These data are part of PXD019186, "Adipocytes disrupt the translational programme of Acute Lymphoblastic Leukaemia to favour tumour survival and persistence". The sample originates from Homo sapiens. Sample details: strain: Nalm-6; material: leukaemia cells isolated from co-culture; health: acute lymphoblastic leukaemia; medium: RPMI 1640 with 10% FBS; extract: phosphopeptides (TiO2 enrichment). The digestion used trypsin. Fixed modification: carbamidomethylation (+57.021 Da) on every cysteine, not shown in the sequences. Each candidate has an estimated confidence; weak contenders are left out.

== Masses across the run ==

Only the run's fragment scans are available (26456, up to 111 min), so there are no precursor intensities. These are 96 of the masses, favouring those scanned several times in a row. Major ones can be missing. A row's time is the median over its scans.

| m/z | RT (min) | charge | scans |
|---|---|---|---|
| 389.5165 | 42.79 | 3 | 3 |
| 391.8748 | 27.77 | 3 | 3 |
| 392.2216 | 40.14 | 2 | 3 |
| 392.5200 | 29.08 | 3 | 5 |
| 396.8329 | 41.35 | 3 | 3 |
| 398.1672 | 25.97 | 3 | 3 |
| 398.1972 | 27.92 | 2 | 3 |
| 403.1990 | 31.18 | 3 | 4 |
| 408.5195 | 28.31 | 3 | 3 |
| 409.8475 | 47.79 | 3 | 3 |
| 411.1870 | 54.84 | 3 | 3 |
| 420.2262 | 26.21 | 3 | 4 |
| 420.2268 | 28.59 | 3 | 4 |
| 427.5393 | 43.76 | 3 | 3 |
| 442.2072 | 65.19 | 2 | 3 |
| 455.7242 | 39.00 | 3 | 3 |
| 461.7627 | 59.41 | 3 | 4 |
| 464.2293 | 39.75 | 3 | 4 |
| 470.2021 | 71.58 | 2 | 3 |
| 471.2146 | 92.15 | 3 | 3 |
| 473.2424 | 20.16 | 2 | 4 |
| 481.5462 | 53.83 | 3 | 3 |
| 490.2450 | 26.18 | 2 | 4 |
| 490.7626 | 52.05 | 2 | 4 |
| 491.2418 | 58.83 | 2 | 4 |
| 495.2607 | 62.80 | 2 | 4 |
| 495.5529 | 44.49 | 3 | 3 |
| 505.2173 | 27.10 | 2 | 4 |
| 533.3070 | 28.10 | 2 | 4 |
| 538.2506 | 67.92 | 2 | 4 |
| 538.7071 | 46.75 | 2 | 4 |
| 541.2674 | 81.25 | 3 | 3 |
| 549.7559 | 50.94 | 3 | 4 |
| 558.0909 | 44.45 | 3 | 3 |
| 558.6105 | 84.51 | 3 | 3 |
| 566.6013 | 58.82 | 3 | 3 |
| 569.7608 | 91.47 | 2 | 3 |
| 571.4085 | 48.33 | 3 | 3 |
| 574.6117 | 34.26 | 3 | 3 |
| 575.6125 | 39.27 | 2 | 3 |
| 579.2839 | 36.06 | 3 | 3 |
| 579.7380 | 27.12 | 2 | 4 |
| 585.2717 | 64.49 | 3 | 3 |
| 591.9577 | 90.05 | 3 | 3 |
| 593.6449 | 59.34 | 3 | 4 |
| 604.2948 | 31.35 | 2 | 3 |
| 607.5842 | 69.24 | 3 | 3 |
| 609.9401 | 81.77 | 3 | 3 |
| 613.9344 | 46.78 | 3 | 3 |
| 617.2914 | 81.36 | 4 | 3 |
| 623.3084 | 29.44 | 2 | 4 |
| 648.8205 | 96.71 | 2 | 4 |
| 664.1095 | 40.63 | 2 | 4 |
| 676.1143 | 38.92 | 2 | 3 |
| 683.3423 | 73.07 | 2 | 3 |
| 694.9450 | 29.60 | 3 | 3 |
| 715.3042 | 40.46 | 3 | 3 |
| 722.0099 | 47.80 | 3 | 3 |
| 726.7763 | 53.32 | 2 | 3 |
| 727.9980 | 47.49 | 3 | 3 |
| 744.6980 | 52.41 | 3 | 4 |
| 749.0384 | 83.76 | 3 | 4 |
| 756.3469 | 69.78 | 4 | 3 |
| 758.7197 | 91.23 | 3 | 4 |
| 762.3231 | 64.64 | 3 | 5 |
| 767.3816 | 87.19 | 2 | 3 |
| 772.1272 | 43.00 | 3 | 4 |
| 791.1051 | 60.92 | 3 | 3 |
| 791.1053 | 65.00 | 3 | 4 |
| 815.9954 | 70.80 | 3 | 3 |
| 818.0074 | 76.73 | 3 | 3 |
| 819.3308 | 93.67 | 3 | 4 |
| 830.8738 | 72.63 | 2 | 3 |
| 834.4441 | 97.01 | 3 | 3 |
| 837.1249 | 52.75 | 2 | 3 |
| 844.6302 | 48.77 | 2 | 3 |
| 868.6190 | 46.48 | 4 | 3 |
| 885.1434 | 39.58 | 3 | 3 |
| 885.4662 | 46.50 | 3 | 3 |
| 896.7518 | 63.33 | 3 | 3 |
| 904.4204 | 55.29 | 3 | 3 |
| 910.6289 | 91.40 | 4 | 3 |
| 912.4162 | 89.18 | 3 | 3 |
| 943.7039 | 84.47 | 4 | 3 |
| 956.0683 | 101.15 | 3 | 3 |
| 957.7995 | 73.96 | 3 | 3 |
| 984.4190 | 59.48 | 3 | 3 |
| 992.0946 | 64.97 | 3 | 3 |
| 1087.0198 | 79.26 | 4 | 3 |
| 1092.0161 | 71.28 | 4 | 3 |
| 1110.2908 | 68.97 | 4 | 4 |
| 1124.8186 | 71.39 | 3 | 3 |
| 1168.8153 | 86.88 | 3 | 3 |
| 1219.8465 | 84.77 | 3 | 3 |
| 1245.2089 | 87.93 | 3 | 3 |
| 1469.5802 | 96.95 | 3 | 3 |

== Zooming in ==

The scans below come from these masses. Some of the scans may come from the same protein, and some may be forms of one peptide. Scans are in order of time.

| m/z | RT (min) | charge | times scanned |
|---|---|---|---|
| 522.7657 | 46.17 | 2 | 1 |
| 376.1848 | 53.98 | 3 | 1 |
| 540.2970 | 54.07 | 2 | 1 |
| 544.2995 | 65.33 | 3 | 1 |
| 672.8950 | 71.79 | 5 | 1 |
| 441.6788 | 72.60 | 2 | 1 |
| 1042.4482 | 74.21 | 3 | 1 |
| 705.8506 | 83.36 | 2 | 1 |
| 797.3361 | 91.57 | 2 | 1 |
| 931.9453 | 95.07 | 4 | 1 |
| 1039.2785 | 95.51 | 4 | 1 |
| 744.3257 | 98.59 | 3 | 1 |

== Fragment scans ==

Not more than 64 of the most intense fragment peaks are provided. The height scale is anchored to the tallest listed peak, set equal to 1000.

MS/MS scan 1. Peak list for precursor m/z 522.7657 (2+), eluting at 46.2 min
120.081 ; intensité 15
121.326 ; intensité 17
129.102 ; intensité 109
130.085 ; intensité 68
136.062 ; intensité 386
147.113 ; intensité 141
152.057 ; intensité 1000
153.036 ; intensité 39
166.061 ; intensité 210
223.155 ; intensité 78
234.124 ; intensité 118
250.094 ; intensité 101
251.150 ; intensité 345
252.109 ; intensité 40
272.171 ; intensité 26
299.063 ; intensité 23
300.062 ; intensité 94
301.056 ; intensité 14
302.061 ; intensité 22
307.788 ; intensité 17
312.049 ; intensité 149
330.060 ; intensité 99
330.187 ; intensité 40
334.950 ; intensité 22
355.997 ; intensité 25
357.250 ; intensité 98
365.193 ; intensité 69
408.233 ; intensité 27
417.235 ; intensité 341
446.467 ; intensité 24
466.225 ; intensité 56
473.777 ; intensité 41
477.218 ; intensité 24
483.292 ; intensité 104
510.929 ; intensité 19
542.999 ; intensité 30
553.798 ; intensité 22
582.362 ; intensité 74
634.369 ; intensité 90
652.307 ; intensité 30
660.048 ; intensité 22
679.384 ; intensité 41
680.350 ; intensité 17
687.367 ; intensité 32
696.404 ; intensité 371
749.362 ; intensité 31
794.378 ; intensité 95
Hits:
* IHNVGS(ph)PLK 0.99
From: DNA mismatch repair protein Msh6 (MSH6, P52701)
What each peak is:
120.081 ; intensité 15 none
121.326 ; intensité 17 none
129.102 ; intensité 109 y1-H2O+
130.085 ; intensité 68 y1-NH3+
136.062 ; intensité 386 none
147.113 ; intensité 141 y1+
152.057 ; intensité 1000 none
153.036 ; intensité 39 none
166.061 ; intensité 210 none
223.155 ; intensité 78 a2+
234.124 ; intensité 118 none
250.094 ; intensité 101 none
251.150 ; intensité 345 b2+
252.109 ; intensité 40 none
272.171 ; intensité 26 none
299.063 ; intensité 23 none
300.062 ; intensité 94 none
301.056 ; intensité 14 none
302.061 ; intensité 22 none
307.788 ; intensité 17 none
312.049 ; intensité 149 none
330.060 ; intensité 99 none
330.187 ; intensité 40 none
334.950 ; intensité 22 none
355.997 ; intensité 25 none
357.250 ; intensité 98 y3+
365.193 ; intensité 69 b3+
408.233 ; intensité 27 none
417.235 ; intensité 341 y8-H3PO4++
446.467 ; intensité 24 none
466.225 ; intensité 56 y8++
473.777 ; intensité 41 precursor-H3PO4++
477.218 ; intensité 24 none
483.292 ; intensité 104 y5-H3PO4+
510.929 ; intensité 19 none
542.999 ; intensité 30 none
553.798 ; intensité 22 none
582.362 ; intensité 74 y6-H3PO4+
634.369 ; intensité 90 none
652.307 ; intensité 30 none
660.048 ; intensité 22 none
679.384 ; intensité 41 none
680.350 ; intensité 17 none
687.367 ; intensité 32 none
696.404 ; intensité 371 y7-H3PO4+
749.362 ; intensité 31 none
794.378 ; intensité 95 y7+

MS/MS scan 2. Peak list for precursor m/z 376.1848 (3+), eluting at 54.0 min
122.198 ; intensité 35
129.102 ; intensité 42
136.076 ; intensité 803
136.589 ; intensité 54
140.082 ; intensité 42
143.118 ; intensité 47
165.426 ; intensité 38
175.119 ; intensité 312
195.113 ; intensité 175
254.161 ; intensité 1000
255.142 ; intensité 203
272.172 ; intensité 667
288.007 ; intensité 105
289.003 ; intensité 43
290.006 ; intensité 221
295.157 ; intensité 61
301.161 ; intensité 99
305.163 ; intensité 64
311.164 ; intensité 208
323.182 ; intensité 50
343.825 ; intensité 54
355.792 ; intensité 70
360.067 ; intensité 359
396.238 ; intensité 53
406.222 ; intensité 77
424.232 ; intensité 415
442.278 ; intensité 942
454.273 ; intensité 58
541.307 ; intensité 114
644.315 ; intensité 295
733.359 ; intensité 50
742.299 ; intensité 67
Hits:
* RPS(ph)TYGIPR 0.70
* RPST(ph)YGIPR 0.30
The fragments leave the site open.
From: General transcription factor II-I (GTF2I, P78347)
What each peak is (top candidate):
122.198 ; intensité 35 none
129.102 ; intensité 42 none
136.076 ; intensité 803 Y immonium
136.589 ; intensité 54 y2++
140.082 ; intensité 42 none
143.118 ; intensité 47 none
165.426 ; intensité 38 none
175.119 ; intensité 312 y1+
195.113 ; intensité 175 none
254.161 ; intensité 1000 b2+
255.142 ; intensité 203 y2-NH3+
272.172 ; intensité 667 y2+
288.007 ; intensité 105 none
289.003 ; intensité 43 none
290.006 ; intensité 221 none
295.157 ; intensité 61 none
301.161 ; intensité 99 none
305.163 ; intensité 64 none
311.164 ; intensité 208 none
323.182 ; intensité 50 b3-H3PO4+
343.825 ; intensité 54 none
355.792 ; intensité 70 none
360.067 ; intensité 359 none
396.238 ; intensité 53 none
406.222 ; intensité 77 none
424.232 ; intensité 415 b4-H3PO4+
442.278 ; intensité 942 y4+
454.273 ; intensité 58 none
541.307 ; intensité 114 none
644.315 ; intensité 295 b6-H3PO4+
733.359 ; intensité 50 none
742.299 ; intensité 67 b6+

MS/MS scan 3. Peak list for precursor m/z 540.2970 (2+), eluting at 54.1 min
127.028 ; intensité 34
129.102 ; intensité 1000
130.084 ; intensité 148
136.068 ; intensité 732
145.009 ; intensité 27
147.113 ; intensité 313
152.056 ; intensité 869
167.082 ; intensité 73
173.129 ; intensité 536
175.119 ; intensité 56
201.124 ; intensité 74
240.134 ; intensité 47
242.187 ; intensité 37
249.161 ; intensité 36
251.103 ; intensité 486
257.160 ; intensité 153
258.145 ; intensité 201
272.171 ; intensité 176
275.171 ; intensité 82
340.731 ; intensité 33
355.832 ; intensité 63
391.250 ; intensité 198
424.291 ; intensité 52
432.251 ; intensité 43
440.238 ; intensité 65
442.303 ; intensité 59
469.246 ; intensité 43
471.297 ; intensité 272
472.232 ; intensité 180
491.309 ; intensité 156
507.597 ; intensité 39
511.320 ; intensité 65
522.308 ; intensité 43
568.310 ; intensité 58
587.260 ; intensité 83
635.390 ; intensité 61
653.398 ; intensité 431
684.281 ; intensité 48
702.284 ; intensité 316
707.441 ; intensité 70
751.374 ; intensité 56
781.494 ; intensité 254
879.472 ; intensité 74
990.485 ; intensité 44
Hits:
* SLKLS(ph)PVQK 0.95
From: X-linked retinitis pigmentosa GTPase regulator (RPGR, Q92834)
What each peak is:
127.028 ; intensité 34 none
129.102 ; intensité 1000 y1-H2O+
130.084 ; intensité 148 y1-NH3+
136.068 ; intensité 732 none
145.009 ; intensité 27 none
147.113 ; intensité 313 y1+
152.056 ; intensité 869 none
167.082 ; intensité 73 none
173.129 ; intensité 536 a2+
175.119 ; intensité 56 none
201.124 ; intensité 74 b2+
240.134 ; intensité 47 none
242.187 ; intensité 37 none
249.161 ; intensité 36 none
251.103 ; intensité 486 none
257.160 ; intensité 153 y2-H2O+
258.145 ; intensité 201 y2-NH3+
272.171 ; intensité 176 none
275.171 ; intensité 82 y2+
340.731 ; intensité 33 none
355.832 ; intensité 63 none
391.250 ; intensité 198 y7-H3PO4++
424.291 ; intensité 52 b4-H2O+
432.251 ; intensité 43 none
440.238 ; intensité 65 y7++
442.303 ; intensité 59 b4+
469.246 ; intensité 43 none
471.297 ; intensité 272 y4+
472.232 ; intensité 180 none
491.309 ; intensité 156 precursor-H3PO4++
507.597 ; intensité 39 none
511.320 ; intensité 65 b5-H3PO4+
522.308 ; intensité 43 none
568.310 ; intensité 58 none
587.260 ; intensité 83 none
635.390 ; intensité 61 none
653.398 ; intensité 431 y6-H3PO4+
684.281 ; intensité 48 none
702.284 ; intensité 316 none
707.441 ; intensité 70 b7-H3PO4+
751.374 ; intensité 56 y6+
781.494 ; intensité 254 y7-H3PO4+
879.472 ; intensité 74 y7+
990.485 ; intensité 44 none

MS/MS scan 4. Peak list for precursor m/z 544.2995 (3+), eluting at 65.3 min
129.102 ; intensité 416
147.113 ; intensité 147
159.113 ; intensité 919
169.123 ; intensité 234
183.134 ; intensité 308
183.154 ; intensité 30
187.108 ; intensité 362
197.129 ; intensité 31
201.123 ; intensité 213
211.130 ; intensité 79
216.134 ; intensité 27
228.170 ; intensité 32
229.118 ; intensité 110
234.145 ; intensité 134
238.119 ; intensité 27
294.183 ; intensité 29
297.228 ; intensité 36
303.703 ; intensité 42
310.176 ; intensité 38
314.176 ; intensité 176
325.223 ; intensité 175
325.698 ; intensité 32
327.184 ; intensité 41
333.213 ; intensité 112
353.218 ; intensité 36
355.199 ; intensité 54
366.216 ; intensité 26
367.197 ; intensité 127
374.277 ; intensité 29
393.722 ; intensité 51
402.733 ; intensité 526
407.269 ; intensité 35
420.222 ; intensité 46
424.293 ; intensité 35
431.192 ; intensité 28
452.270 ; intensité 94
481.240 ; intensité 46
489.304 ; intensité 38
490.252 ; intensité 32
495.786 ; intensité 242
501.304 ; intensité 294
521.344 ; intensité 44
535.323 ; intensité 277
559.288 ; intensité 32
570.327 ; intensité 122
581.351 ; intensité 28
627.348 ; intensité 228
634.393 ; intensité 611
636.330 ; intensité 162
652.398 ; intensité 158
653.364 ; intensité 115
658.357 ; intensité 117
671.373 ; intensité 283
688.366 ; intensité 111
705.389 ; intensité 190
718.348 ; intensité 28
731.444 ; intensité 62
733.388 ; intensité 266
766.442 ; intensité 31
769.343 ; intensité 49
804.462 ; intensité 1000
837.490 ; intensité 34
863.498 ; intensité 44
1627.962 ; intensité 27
Hits:
* EVVKPVPITS(ph)PAVSK 0.90
* EVVKPVPIT(ph)SPAVSK 0.05
The fragments leave the site open.
From: PDZ and LIM domain protein 5 (PDLIM5, Q96HC4)
What each peak is (top candidate):
129.102 ; intensité 416 y1-H2O+
147.113 ; intensité 147 y1+
159.113 ; intensité 919 none
169.123 ; intensité 234 none
183.134 ; intensité 308 none
183.154 ; intensité 30 none
187.108 ; intensité 362 none
197.129 ; intensité 31 none
201.123 ; intensité 213 a2+
211.130 ; intensité 79 none
216.134 ; intensité 27 y2-H2O+
228.170 ; intensité 32 none
229.118 ; intensité 110 b2+
234.145 ; intensité 134 y2+
238.119 ; intensité 27 none
294.183 ; intensité 29 int. PVP
297.228 ; intensité 36 none
303.703 ; intensité 42 none
310.176 ; intensité 38 b3-H2O+
314.176 ; intensité 176 none
325.223 ; intensité 175 int. VKP
325.698 ; intensité 32 none
327.184 ; intensité 41 none
333.213 ; intensité 112 y3+
353.218 ; intensité 36 none
355.199 ; intensité 54 int. PAVS
366.216 ; intensité 26 none
367.197 ; intensité 127 none
374.277 ; intensité 29 none
393.722 ; intensité 51 none
402.733 ; intensité 526 none
407.269 ; intensité 35 none
420.222 ; intensité 46 none
424.293 ; intensité 35 int. VVKP
431.192 ; intensité 28 none
452.270 ; intensité 94 none
481.240 ; intensité 46 y9-H2O++
489.304 ; intensité 38 none
490.252 ; intensité 32 y9++
495.786 ; intensité 242 none
501.304 ; intensité 294 y5+
521.344 ; intensité 44 none
535.323 ; intensité 277 b5-H2O+
559.288 ; intensité 32 none
570.327 ; intensité 122 y6-H3PO4+
581.351 ; intensité 28 none
627.348 ; intensité 228 none
634.393 ; intensité 611 b6-H2O+
636.330 ; intensité 162 none
652.398 ; intensité 158 b6+
653.364 ; intensité 115 none
658.357 ; intensité 117 none
671.373 ; intensité 283 y7-H3PO4+
688.366 ; intensité 111 none
705.389 ; intensité 190 none
718.348 ; intensité 28 none
731.444 ; intensité 62 b7-H2O+
733.388 ; intensité 266 none
766.442 ; intensité 31 none
769.343 ; intensité 49 y7+
804.462 ; intensité 1000 none
837.490 ; intensité 34 none
863.498 ; intensité 44 none
1627.962 ; intensité 27 none

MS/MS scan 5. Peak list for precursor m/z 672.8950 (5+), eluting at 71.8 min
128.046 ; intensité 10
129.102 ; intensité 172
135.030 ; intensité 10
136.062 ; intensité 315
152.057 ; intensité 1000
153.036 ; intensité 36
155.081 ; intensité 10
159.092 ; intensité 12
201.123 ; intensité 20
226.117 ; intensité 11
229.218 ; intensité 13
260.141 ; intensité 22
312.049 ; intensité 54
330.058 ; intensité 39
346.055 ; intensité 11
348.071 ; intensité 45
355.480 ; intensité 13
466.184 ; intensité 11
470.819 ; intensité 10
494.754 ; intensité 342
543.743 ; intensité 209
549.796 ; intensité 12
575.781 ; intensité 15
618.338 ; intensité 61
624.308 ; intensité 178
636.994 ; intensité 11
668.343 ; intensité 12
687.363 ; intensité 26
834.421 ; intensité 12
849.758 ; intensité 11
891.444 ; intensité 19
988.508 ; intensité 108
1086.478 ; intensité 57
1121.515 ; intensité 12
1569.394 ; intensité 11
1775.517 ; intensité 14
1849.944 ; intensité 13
Hits:
* SLDDKPY(ph)KCTECEKSFSQSSTLFQHQK at M+2 0.20
* SLDDKPYKCT(ph)ECEKSFSQSSTLFQHQK at M+2 0.15
* SLDDKPYKCTECEKSFSQS(ph)STLFQHQK at M+2 0.05
* SLDDKPY(ph)KCTECEKSFSQ(deam)SSTLFQHQK at M+1 0.05
From: Zinc finger protein 22 (ZNF22, P17026), if the peptide is right
What each peak is (top candidate):
128.046 ; intensité 10 none
129.102 ; intensité 172 y1-H2O+
135.030 ; intensité 10 none
136.062 ; intensité 315 none
152.057 ; intensité 1000 none
153.036 ; intensité 36 none
155.081 ; intensité 10 none
159.092 ; intensité 12 none
201.123 ; intensité 20 b2+
226.117 ; intensité 11 none
229.218 ; intensité 13 none
260.141 ; intensité 22 none
312.049 ; intensité 54 none
330.058 ; intensité 39 none
346.055 ; intensité 11 none
348.071 ; intensité 45 none
355.480 ; intensité 13 none
466.184 ; intensité 11 none
470.819 ; intensité 10 none
494.754 ; intensité 342 y8++
543.743 ; intensité 209 none
549.796 ; intensité 12 none
575.781 ; intensité 15 none
618.338 ; intensité 61 none
624.308 ; intensité 178 none
636.994 ; intensité 11 none
668.343 ; intensité 12 none
687.363 ; intensité 26 y5+
834.421 ; intensité 12 none
849.758 ; intensité 11 none
891.444 ; intensité 19 y15++
988.508 ; intensité 108 y8+
1086.478 ; intensité 57 none
1121.515 ; intensité 12 none
1569.394 ; intensité 11 none
1775.517 ; intensité 14 none
1849.944 ; intensité 13 none

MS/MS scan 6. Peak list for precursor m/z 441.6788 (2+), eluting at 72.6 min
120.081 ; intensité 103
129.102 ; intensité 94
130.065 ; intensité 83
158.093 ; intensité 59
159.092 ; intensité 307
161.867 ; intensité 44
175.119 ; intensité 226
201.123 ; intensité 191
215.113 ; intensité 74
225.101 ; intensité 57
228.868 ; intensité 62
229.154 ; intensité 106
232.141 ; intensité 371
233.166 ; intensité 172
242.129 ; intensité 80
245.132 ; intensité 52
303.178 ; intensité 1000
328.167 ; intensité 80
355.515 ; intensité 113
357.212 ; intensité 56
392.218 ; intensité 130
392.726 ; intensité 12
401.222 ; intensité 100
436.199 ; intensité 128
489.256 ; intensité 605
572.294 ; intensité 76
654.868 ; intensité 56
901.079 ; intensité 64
Hits:
* (pyro)-QTT(ph)WAGR 0.50
* (pyro)-QT(ph)TWAGR 0.45
The fragments leave the site open.
From: DENN domain-containing protein 4B (DENND4B, O75064)
What each peak is (top candidate):
120.081 ; intensité 103 none
129.102 ; intensité 94 none
130.065 ; intensité 83 none
158.093 ; intensité 59 y1-NH3+
159.092 ; intensité 307 W immonium
161.867 ; intensité 44 none
175.119 ; intensité 226 y1+
201.123 ; intensité 191 none
215.113 ; intensité 74 y2-NH3+
225.101 ; intensité 57 none
228.868 ; intensité 62 none
229.154 ; intensité 106 none
232.141 ; intensité 371 y2+
233.166 ; intensité 172 none
242.129 ; intensité 80 none
245.132 ; intensité 52 y4++
303.178 ; intensité 1000 y3+
328.167 ; intensité 80 none
355.515 ; intensité 113 none
357.212 ; intensité 56 none
392.218 ; intensité 130 none
392.726 ; intensité 12 none
401.222 ; intensité 100 none
436.199 ; intensité 128 none
489.256 ; intensité 605 y4+
572.294 ; intensité 76 y5-H3PO4+
654.868 ; intensité 56 none
901.079 ; intensité 64 none

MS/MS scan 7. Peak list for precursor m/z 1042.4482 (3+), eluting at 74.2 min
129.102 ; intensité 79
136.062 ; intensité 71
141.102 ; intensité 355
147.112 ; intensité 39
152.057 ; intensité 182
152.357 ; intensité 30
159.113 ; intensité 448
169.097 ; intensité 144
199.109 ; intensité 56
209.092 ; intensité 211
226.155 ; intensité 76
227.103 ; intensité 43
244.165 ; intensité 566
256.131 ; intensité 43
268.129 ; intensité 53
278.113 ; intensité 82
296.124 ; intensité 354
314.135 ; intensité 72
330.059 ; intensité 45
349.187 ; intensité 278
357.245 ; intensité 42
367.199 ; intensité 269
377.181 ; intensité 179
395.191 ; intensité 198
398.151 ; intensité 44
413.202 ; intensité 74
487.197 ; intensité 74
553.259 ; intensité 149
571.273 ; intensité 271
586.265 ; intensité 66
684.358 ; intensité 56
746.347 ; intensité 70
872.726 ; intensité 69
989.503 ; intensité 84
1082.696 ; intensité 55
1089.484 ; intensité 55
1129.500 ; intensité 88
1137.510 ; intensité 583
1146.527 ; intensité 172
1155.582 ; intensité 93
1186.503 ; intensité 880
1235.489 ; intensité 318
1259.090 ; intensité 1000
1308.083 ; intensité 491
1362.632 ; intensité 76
Hits:
* EPSVPASCAVSATYERS(ph)PS(ph)PAHLPDDPK 0.40
* EPSVPASCAVS(ph)ATYERSPS(ph)PAHLPDDPK 0.10
* EPSVPAS(ph)CAVSATYERSPS(ph)PAHLPDDPK 0.10
* EPSVPASCAVS(ph)ATYERS(ph)PSPAHLPDDPK 0.05
The fragments leave the site open.
From: La-related protein 4B (LARP4B, Q92615), if the peptide is right
What each peak is (top candidate):
129.102 ; intensité 79 y1-H2O+
136.062 ; intensité 71 none
141.102 ; intensité 355 none
147.112 ; intensité 39 y1+
152.057 ; intensité 182 none
152.357 ; intensité 30 none
159.113 ; intensité 448 none
169.097 ; intensité 144 none
199.109 ; intensité 56 a2+
209.092 ; intensité 211 b2-H2O+
226.155 ; intensité 76 y2-H2O+
227.103 ; intensité 43 b2+
244.165 ; intensité 566 y2+
256.131 ; intensité 43 int. PAS
268.129 ; intensité 53 none
278.113 ; intensité 82 none
296.124 ; intensité 354 b3-H2O+
314.135 ; intensité 72 b3+
330.059 ; intensité 45 none
349.187 ; intensité 278 none
357.245 ; intensité 42 none
367.199 ; intensité 269 none
377.181 ; intensité 179 none
395.191 ; intensité 198 b4-H2O+
398.151 ; intensité 44 none
413.202 ; intensité 74 b4+
487.197 ; intensité 74 int. PASCA
553.259 ; intensité 149 y5-H2O+
571.273 ; intensité 271 y5+
586.265 ; intensité 66 int. PASCAV
684.358 ; intensité 56 y6+
746.347 ; intensité 70 none
872.726 ; intensité 69 none
989.503 ; intensité 84 y9+
1082.696 ; intensité 55 none
1089.484 ; intensité 55 none
1129.500 ; intensité 88 none
1137.510 ; intensité 583 none
1146.527 ; intensité 172 none
1155.582 ; intensité 93 y11-H3PO4+
1186.503 ; intensité 880 none
1235.489 ; intensité 318 none
1259.090 ; intensité 1000 none
1308.083 ; intensité 491 y24-H3PO4++
1362.632 ; intensité 76 none

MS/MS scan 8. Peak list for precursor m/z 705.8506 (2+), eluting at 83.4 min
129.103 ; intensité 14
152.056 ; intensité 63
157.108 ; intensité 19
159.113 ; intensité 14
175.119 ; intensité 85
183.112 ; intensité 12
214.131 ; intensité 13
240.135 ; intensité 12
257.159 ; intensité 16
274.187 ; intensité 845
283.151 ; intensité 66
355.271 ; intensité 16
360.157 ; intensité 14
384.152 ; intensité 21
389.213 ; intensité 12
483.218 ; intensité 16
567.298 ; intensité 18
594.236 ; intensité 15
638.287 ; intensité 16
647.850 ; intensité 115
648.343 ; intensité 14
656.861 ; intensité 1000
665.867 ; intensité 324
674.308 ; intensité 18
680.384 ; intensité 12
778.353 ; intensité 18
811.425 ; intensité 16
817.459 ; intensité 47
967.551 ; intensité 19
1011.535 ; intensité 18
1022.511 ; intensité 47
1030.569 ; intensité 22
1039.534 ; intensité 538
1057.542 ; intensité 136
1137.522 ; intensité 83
Hits:
* RGS(ph)NVALMLDVR 0.99
From: Tyrosine-protein phosphatase non-receptor type 7 (PTPN7, P35236)
What each peak is:
129.103 ; intensité 14 none
152.056 ; intensité 63 none
157.108 ; intensité 19 y1-H2O+
159.113 ; intensité 14 none
175.119 ; intensité 85 y1+
183.112 ; intensité 12 none
214.131 ; intensité 13 b2+
240.135 ; intensité 12 none
257.159 ; intensité 16 y2-NH3+
274.187 ; intensité 845 y2+
283.151 ; intensité 66 b3-H3PO4+
355.271 ; intensité 16 none
360.157 ; intensité 14 int. MLD
384.152 ; intensité 21 none
389.213 ; intensité 12 y3+
483.218 ; intensité 16 none
567.298 ; intensité 18 b6-H3PO4+
594.236 ; intensité 15 b5+
638.287 ; intensité 16 none
647.850 ; intensité 115 none
648.343 ; intensité 14 none
656.861 ; intensité 1000 precursor-H3PO4++
665.867 ; intensité 324 none
674.308 ; intensité 18 none
680.384 ; intensité 12 b7-H3PO4+
778.353 ; intensité 18 b7+
811.425 ; intensité 16 b8-H3PO4+
817.459 ; intensité 47 y7+
967.551 ; intensité 19 none
1011.535 ; intensité 18 none
1022.511 ; intensité 47 none
1030.569 ; intensité 22 y9+
1039.534 ; intensité 538 b10-H3PO4+
1057.542 ; intensité 136 none
1137.522 ; intensité 83 b10+

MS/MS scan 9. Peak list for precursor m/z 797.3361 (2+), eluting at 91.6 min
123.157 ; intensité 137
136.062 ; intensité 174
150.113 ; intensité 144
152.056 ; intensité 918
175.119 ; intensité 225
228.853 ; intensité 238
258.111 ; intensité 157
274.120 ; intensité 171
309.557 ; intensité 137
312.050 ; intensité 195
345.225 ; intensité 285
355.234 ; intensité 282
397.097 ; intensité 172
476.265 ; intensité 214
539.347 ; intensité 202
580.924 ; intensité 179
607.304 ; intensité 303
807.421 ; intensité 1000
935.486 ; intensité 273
Hits:
* SSSS(ph)TEQSLMMGLR 0.30
* SSS(ph)STEQSLMMGLR 0.15
* SS(ph)SSTEQSLMMGLR 0.15
* SSSST(ph)EQSLMMGLR 0.15
The fragments leave the site open.
From: Zinc finger protein 687 (ZNF687, Q8N1G0), if the peptide is right
What each peak is (top candidate):
123.157 ; intensité 137 none
136.062 ; intensité 174 none
150.113 ; intensité 144 none
152.056 ; intensité 918 none
175.119 ; intensité 225 y1+
228.853 ; intensité 238 none
258.111 ; intensité 157 int. EQ
274.120 ; intensité 171 none
309.557 ; intensité 137 none
312.050 ; intensité 195 none
345.225 ; intensité 285 y3+
355.234 ; intensité 282 none
397.097 ; intensité 172 none
476.265 ; intensité 214 y4+
539.347 ; intensité 202 none
580.924 ; intensité 179 none
607.304 ; intensité 303 y5+
807.421 ; intensité 1000 y7+
935.486 ; intensité 273 y8+

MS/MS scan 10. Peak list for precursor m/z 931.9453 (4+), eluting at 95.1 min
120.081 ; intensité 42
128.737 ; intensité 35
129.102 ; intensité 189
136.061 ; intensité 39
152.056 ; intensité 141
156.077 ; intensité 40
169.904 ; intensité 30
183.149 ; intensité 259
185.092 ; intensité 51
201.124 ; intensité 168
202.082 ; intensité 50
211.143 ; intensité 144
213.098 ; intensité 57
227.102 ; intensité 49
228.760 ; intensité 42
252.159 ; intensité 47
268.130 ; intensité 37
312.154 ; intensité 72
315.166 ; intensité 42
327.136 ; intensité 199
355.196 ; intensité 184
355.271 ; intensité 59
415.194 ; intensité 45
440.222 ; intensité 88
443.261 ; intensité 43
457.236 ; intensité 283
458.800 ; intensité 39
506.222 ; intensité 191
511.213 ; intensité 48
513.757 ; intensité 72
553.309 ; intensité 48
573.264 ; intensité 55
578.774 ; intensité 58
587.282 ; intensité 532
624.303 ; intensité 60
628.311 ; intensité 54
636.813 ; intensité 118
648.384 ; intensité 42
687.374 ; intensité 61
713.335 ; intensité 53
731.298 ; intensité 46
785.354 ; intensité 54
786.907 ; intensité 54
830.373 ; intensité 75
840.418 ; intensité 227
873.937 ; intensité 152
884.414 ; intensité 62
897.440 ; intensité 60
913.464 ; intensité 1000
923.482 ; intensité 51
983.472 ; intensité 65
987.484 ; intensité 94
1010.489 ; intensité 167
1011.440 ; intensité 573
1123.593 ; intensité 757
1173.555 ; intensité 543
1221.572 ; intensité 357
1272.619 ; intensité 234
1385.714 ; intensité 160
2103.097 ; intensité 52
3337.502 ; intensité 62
Hits:
* VGGTKPAGGDFGEVLNSAANASATTTEPLPEKTQES(ph)L 0.80
* VGGTKPAGGDFGEVLNSAANASATTTEPLPEKT(ph)QESL 0.10
The fragments leave the site open.
From: Tumor protein D52 (TPD52, P55327)
What each peak is (top candidate):
120.081 ; intensité 42 F immonium
128.737 ; intensité 35 none
129.102 ; intensité 189 a2+
136.061 ; intensité 39 none
152.056 ; intensité 141 none
156.077 ; intensité 40 none
169.904 ; intensité 30 none
183.149 ; intensité 259 int. PL-CO
185.092 ; intensité 51 none
201.124 ; intensité 168 y2-H3PO4+
202.082 ; intensité 50 int. NS
211.143 ; intensité 144 int. PL
213.098 ; intensité 57 none
227.102 ; intensité 49 int. EP
228.760 ; intensité 42 none
252.159 ; intensité 47 none
268.130 ; intensité 37 none
312.154 ; intensité 72 none
315.166 ; intensité 42 b4+
327.136 ; intensité 199 none
355.196 ; intensité 184 int. PEK
355.271 ; intensité 59 none
415.194 ; intensité 45 none
440.222 ; intensité 88 none
443.261 ; intensité 43 b5+
457.236 ; intensité 283 y8-H3PO4++
458.800 ; intensité 39 none
506.222 ; intensité 191 y8++
511.213 ; intensité 48 none
513.757 ; intensité 72 b12-H2O++
553.309 ; intensité 48 none
573.264 ; intensité 55 none
578.774 ; intensité 58 b13-NH3++
587.282 ; intensité 532 b13++
624.303 ; intensité 60 none
628.311 ; intensité 54 b14-NH3++
636.813 ; intensité 118 b14++
648.384 ; intensité 42 none
687.374 ; intensité 61 y6-H3PO4+
713.335 ; intensité 53 none
731.298 ; intensité 46 none
785.354 ; intensité 54 y6+
786.907 ; intensité 54 none
830.373 ; intensité 75 none
840.418 ; intensité 227 b10+
873.937 ; intensité 152 none
884.414 ; intensité 62 none
897.440 ; intensité 60 none
913.464 ; intensité 1000 y8-H3PO4+
923.482 ; intensité 51 none
983.472 ; intensité 65 none
987.484 ; intensité 94 b11+
1010.489 ; intensité 167 none
1011.440 ; intensité 573 y8+
1123.593 ; intensité 757 y10-H3PO4+
1173.555 ; intensité 543 b13+
1221.572 ; intensité 357 y10+
1272.619 ; intensité 234 b14+
1385.714 ; intensité 160 b15+
2103.097 ; intensité 52 none
3337.502 ; intensité 62 none

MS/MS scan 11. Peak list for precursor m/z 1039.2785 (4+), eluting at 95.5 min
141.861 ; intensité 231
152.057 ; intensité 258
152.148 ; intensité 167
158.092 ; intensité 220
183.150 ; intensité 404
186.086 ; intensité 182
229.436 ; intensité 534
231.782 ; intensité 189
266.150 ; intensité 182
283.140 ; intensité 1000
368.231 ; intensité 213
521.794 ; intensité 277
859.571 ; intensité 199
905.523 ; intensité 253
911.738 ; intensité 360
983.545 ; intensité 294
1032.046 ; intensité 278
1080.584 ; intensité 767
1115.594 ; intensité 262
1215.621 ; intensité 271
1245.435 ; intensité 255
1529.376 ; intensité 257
Hits:
* NAPLPSLQNGPNT(ph)PNKPSSPPPPQQFVVQHSLFGSPVAK 0.25
* NAPLPSLQNGPNTPNKPSS(ph)PPPPQQFVVQHSLFGSPVAK 0.20
* NAPLPS(ph)LQNGPNTPNKPSSPPPPQQFVVQHSLFGSPVAK 0.10
* NAPLPSLQNGPNTPNKPS(ph)SPPPPQQFVVQHSLFGSPVAK 0.05
The fragments leave the site open.
From: Myocardin-related transcription factor B (MRTFB, Q9ULH7), if the peptide is right
What each peak is (top candidate):
141.861 ; intensité 231 none
152.057 ; intensité 258 none
152.148 ; intensité 167 none
158.092 ; intensité 220 a2+
183.150 ; intensité 404 none
186.086 ; intensité 182 b2+
229.436 ; intensité 534 none
231.782 ; intensité 189 none
266.150 ; intensité 182 none
283.140 ; intensité 1000 b3+
368.231 ; intensité 213 none
521.794 ; intensité 277 y10++
859.571 ; intensité 199 none
905.523 ; intensité 253 y9+
911.738 ; intensité 360 none
983.545 ; intensité 294 y18++
1032.046 ; intensité 278 y19++
1080.584 ; intensité 767 y20++
1115.594 ; intensité 262 y21-NH3++
1215.621 ; intensité 271 none
1245.435 ; intensité 255 none
1529.376 ; intensité 257 none

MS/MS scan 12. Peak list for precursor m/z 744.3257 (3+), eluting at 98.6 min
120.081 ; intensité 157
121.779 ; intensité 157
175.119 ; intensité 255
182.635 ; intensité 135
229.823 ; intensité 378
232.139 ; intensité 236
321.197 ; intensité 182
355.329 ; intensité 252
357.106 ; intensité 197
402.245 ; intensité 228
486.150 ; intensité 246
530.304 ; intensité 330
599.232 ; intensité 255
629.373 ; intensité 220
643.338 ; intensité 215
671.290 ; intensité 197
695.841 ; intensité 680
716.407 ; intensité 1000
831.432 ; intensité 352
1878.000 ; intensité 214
Hits:
* GS(ph)DDELFLGGSNQDSVQGLGR 0.95
From: Hypermethylated in cancer 2 protein (HIC2, Q96JB3)
What each peak is:
120.081 ; intensité 157 F immonium
121.779 ; intensité 157 none
175.119 ; intensité 255 y1+
182.635 ; intensité 135 none
229.823 ; intensité 378 none
232.139 ; intensité 236 y2+
321.197 ; intensité 182 none
355.329 ; intensité 252 none
357.106 ; intensité 197 b4-H3PO4+
402.245 ; intensité 228 y4+
486.150 ; intensité 246 b5-H3PO4+
530.304 ; intensité 330 y5+
599.232 ; intensité 255 b6-H3PO4+
629.373 ; intensité 220 y6+
643.338 ; intensité 215 none
671.290 ; intensité 197 none
695.841 ; intensité 680 none
716.407 ; intensité 1000 y7+
831.432 ; intensité 352 y8+
1878.000 ; intensité 214 none

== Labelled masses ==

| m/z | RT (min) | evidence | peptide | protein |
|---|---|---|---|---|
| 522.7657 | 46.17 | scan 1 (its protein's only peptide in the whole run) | IHNVGS(ph)PLK | MSH6 (rests on one peptide) |
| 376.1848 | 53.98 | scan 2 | RPS(ph)TYGIPR (site uncertain) | GTF2I |
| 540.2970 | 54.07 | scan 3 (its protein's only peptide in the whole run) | SLKLS(ph)PVQK | RPGR (rests on one peptide) |
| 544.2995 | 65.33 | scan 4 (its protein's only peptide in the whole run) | EVVKPVPITS(ph)PAVSK (site uncertain) | PDLIM5 (rests on one peptide) |
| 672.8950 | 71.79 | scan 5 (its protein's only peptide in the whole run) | SLDDKPY(ph)KCTECEKSFSQSSTLFQHQK at M+2 (only a guess) | ZNF22, if the peptide is right (rests on one peptide) |
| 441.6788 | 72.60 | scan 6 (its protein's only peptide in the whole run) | (pyro)-QTT(ph)WAGR (site uncertain) | DENND4B (rests on one peptide) |
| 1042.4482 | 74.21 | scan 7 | EPSVPASCAVSATYERS(ph)PS(ph)PAHLPDDPK (only a guess) | LARP4B, if the peptide is right |
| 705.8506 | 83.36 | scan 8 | RGS(ph)NVALMLDVR | PTPN7 |
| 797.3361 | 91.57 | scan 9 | SSSS(ph)TEQSLMMGLR (only a guess) | ZNF687, if the peptide is right |
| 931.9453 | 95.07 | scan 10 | VGGTKPAGGDFGEVLNSAANASATTTEPLPEKTQES(ph)L (site uncertain) | TPD52 |
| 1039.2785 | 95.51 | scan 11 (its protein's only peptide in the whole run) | NAPLPSLQNGPNT(ph)PNKPSSPPPPQQFVVQHSLFGSPVAK (only a guess) | MRTFB, if the peptide is right (rests on one peptide) |
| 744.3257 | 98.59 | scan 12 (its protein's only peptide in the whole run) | GS(ph)DDELFLGGSNQDSVQGLGR | HIC2 (rests on one peptide) |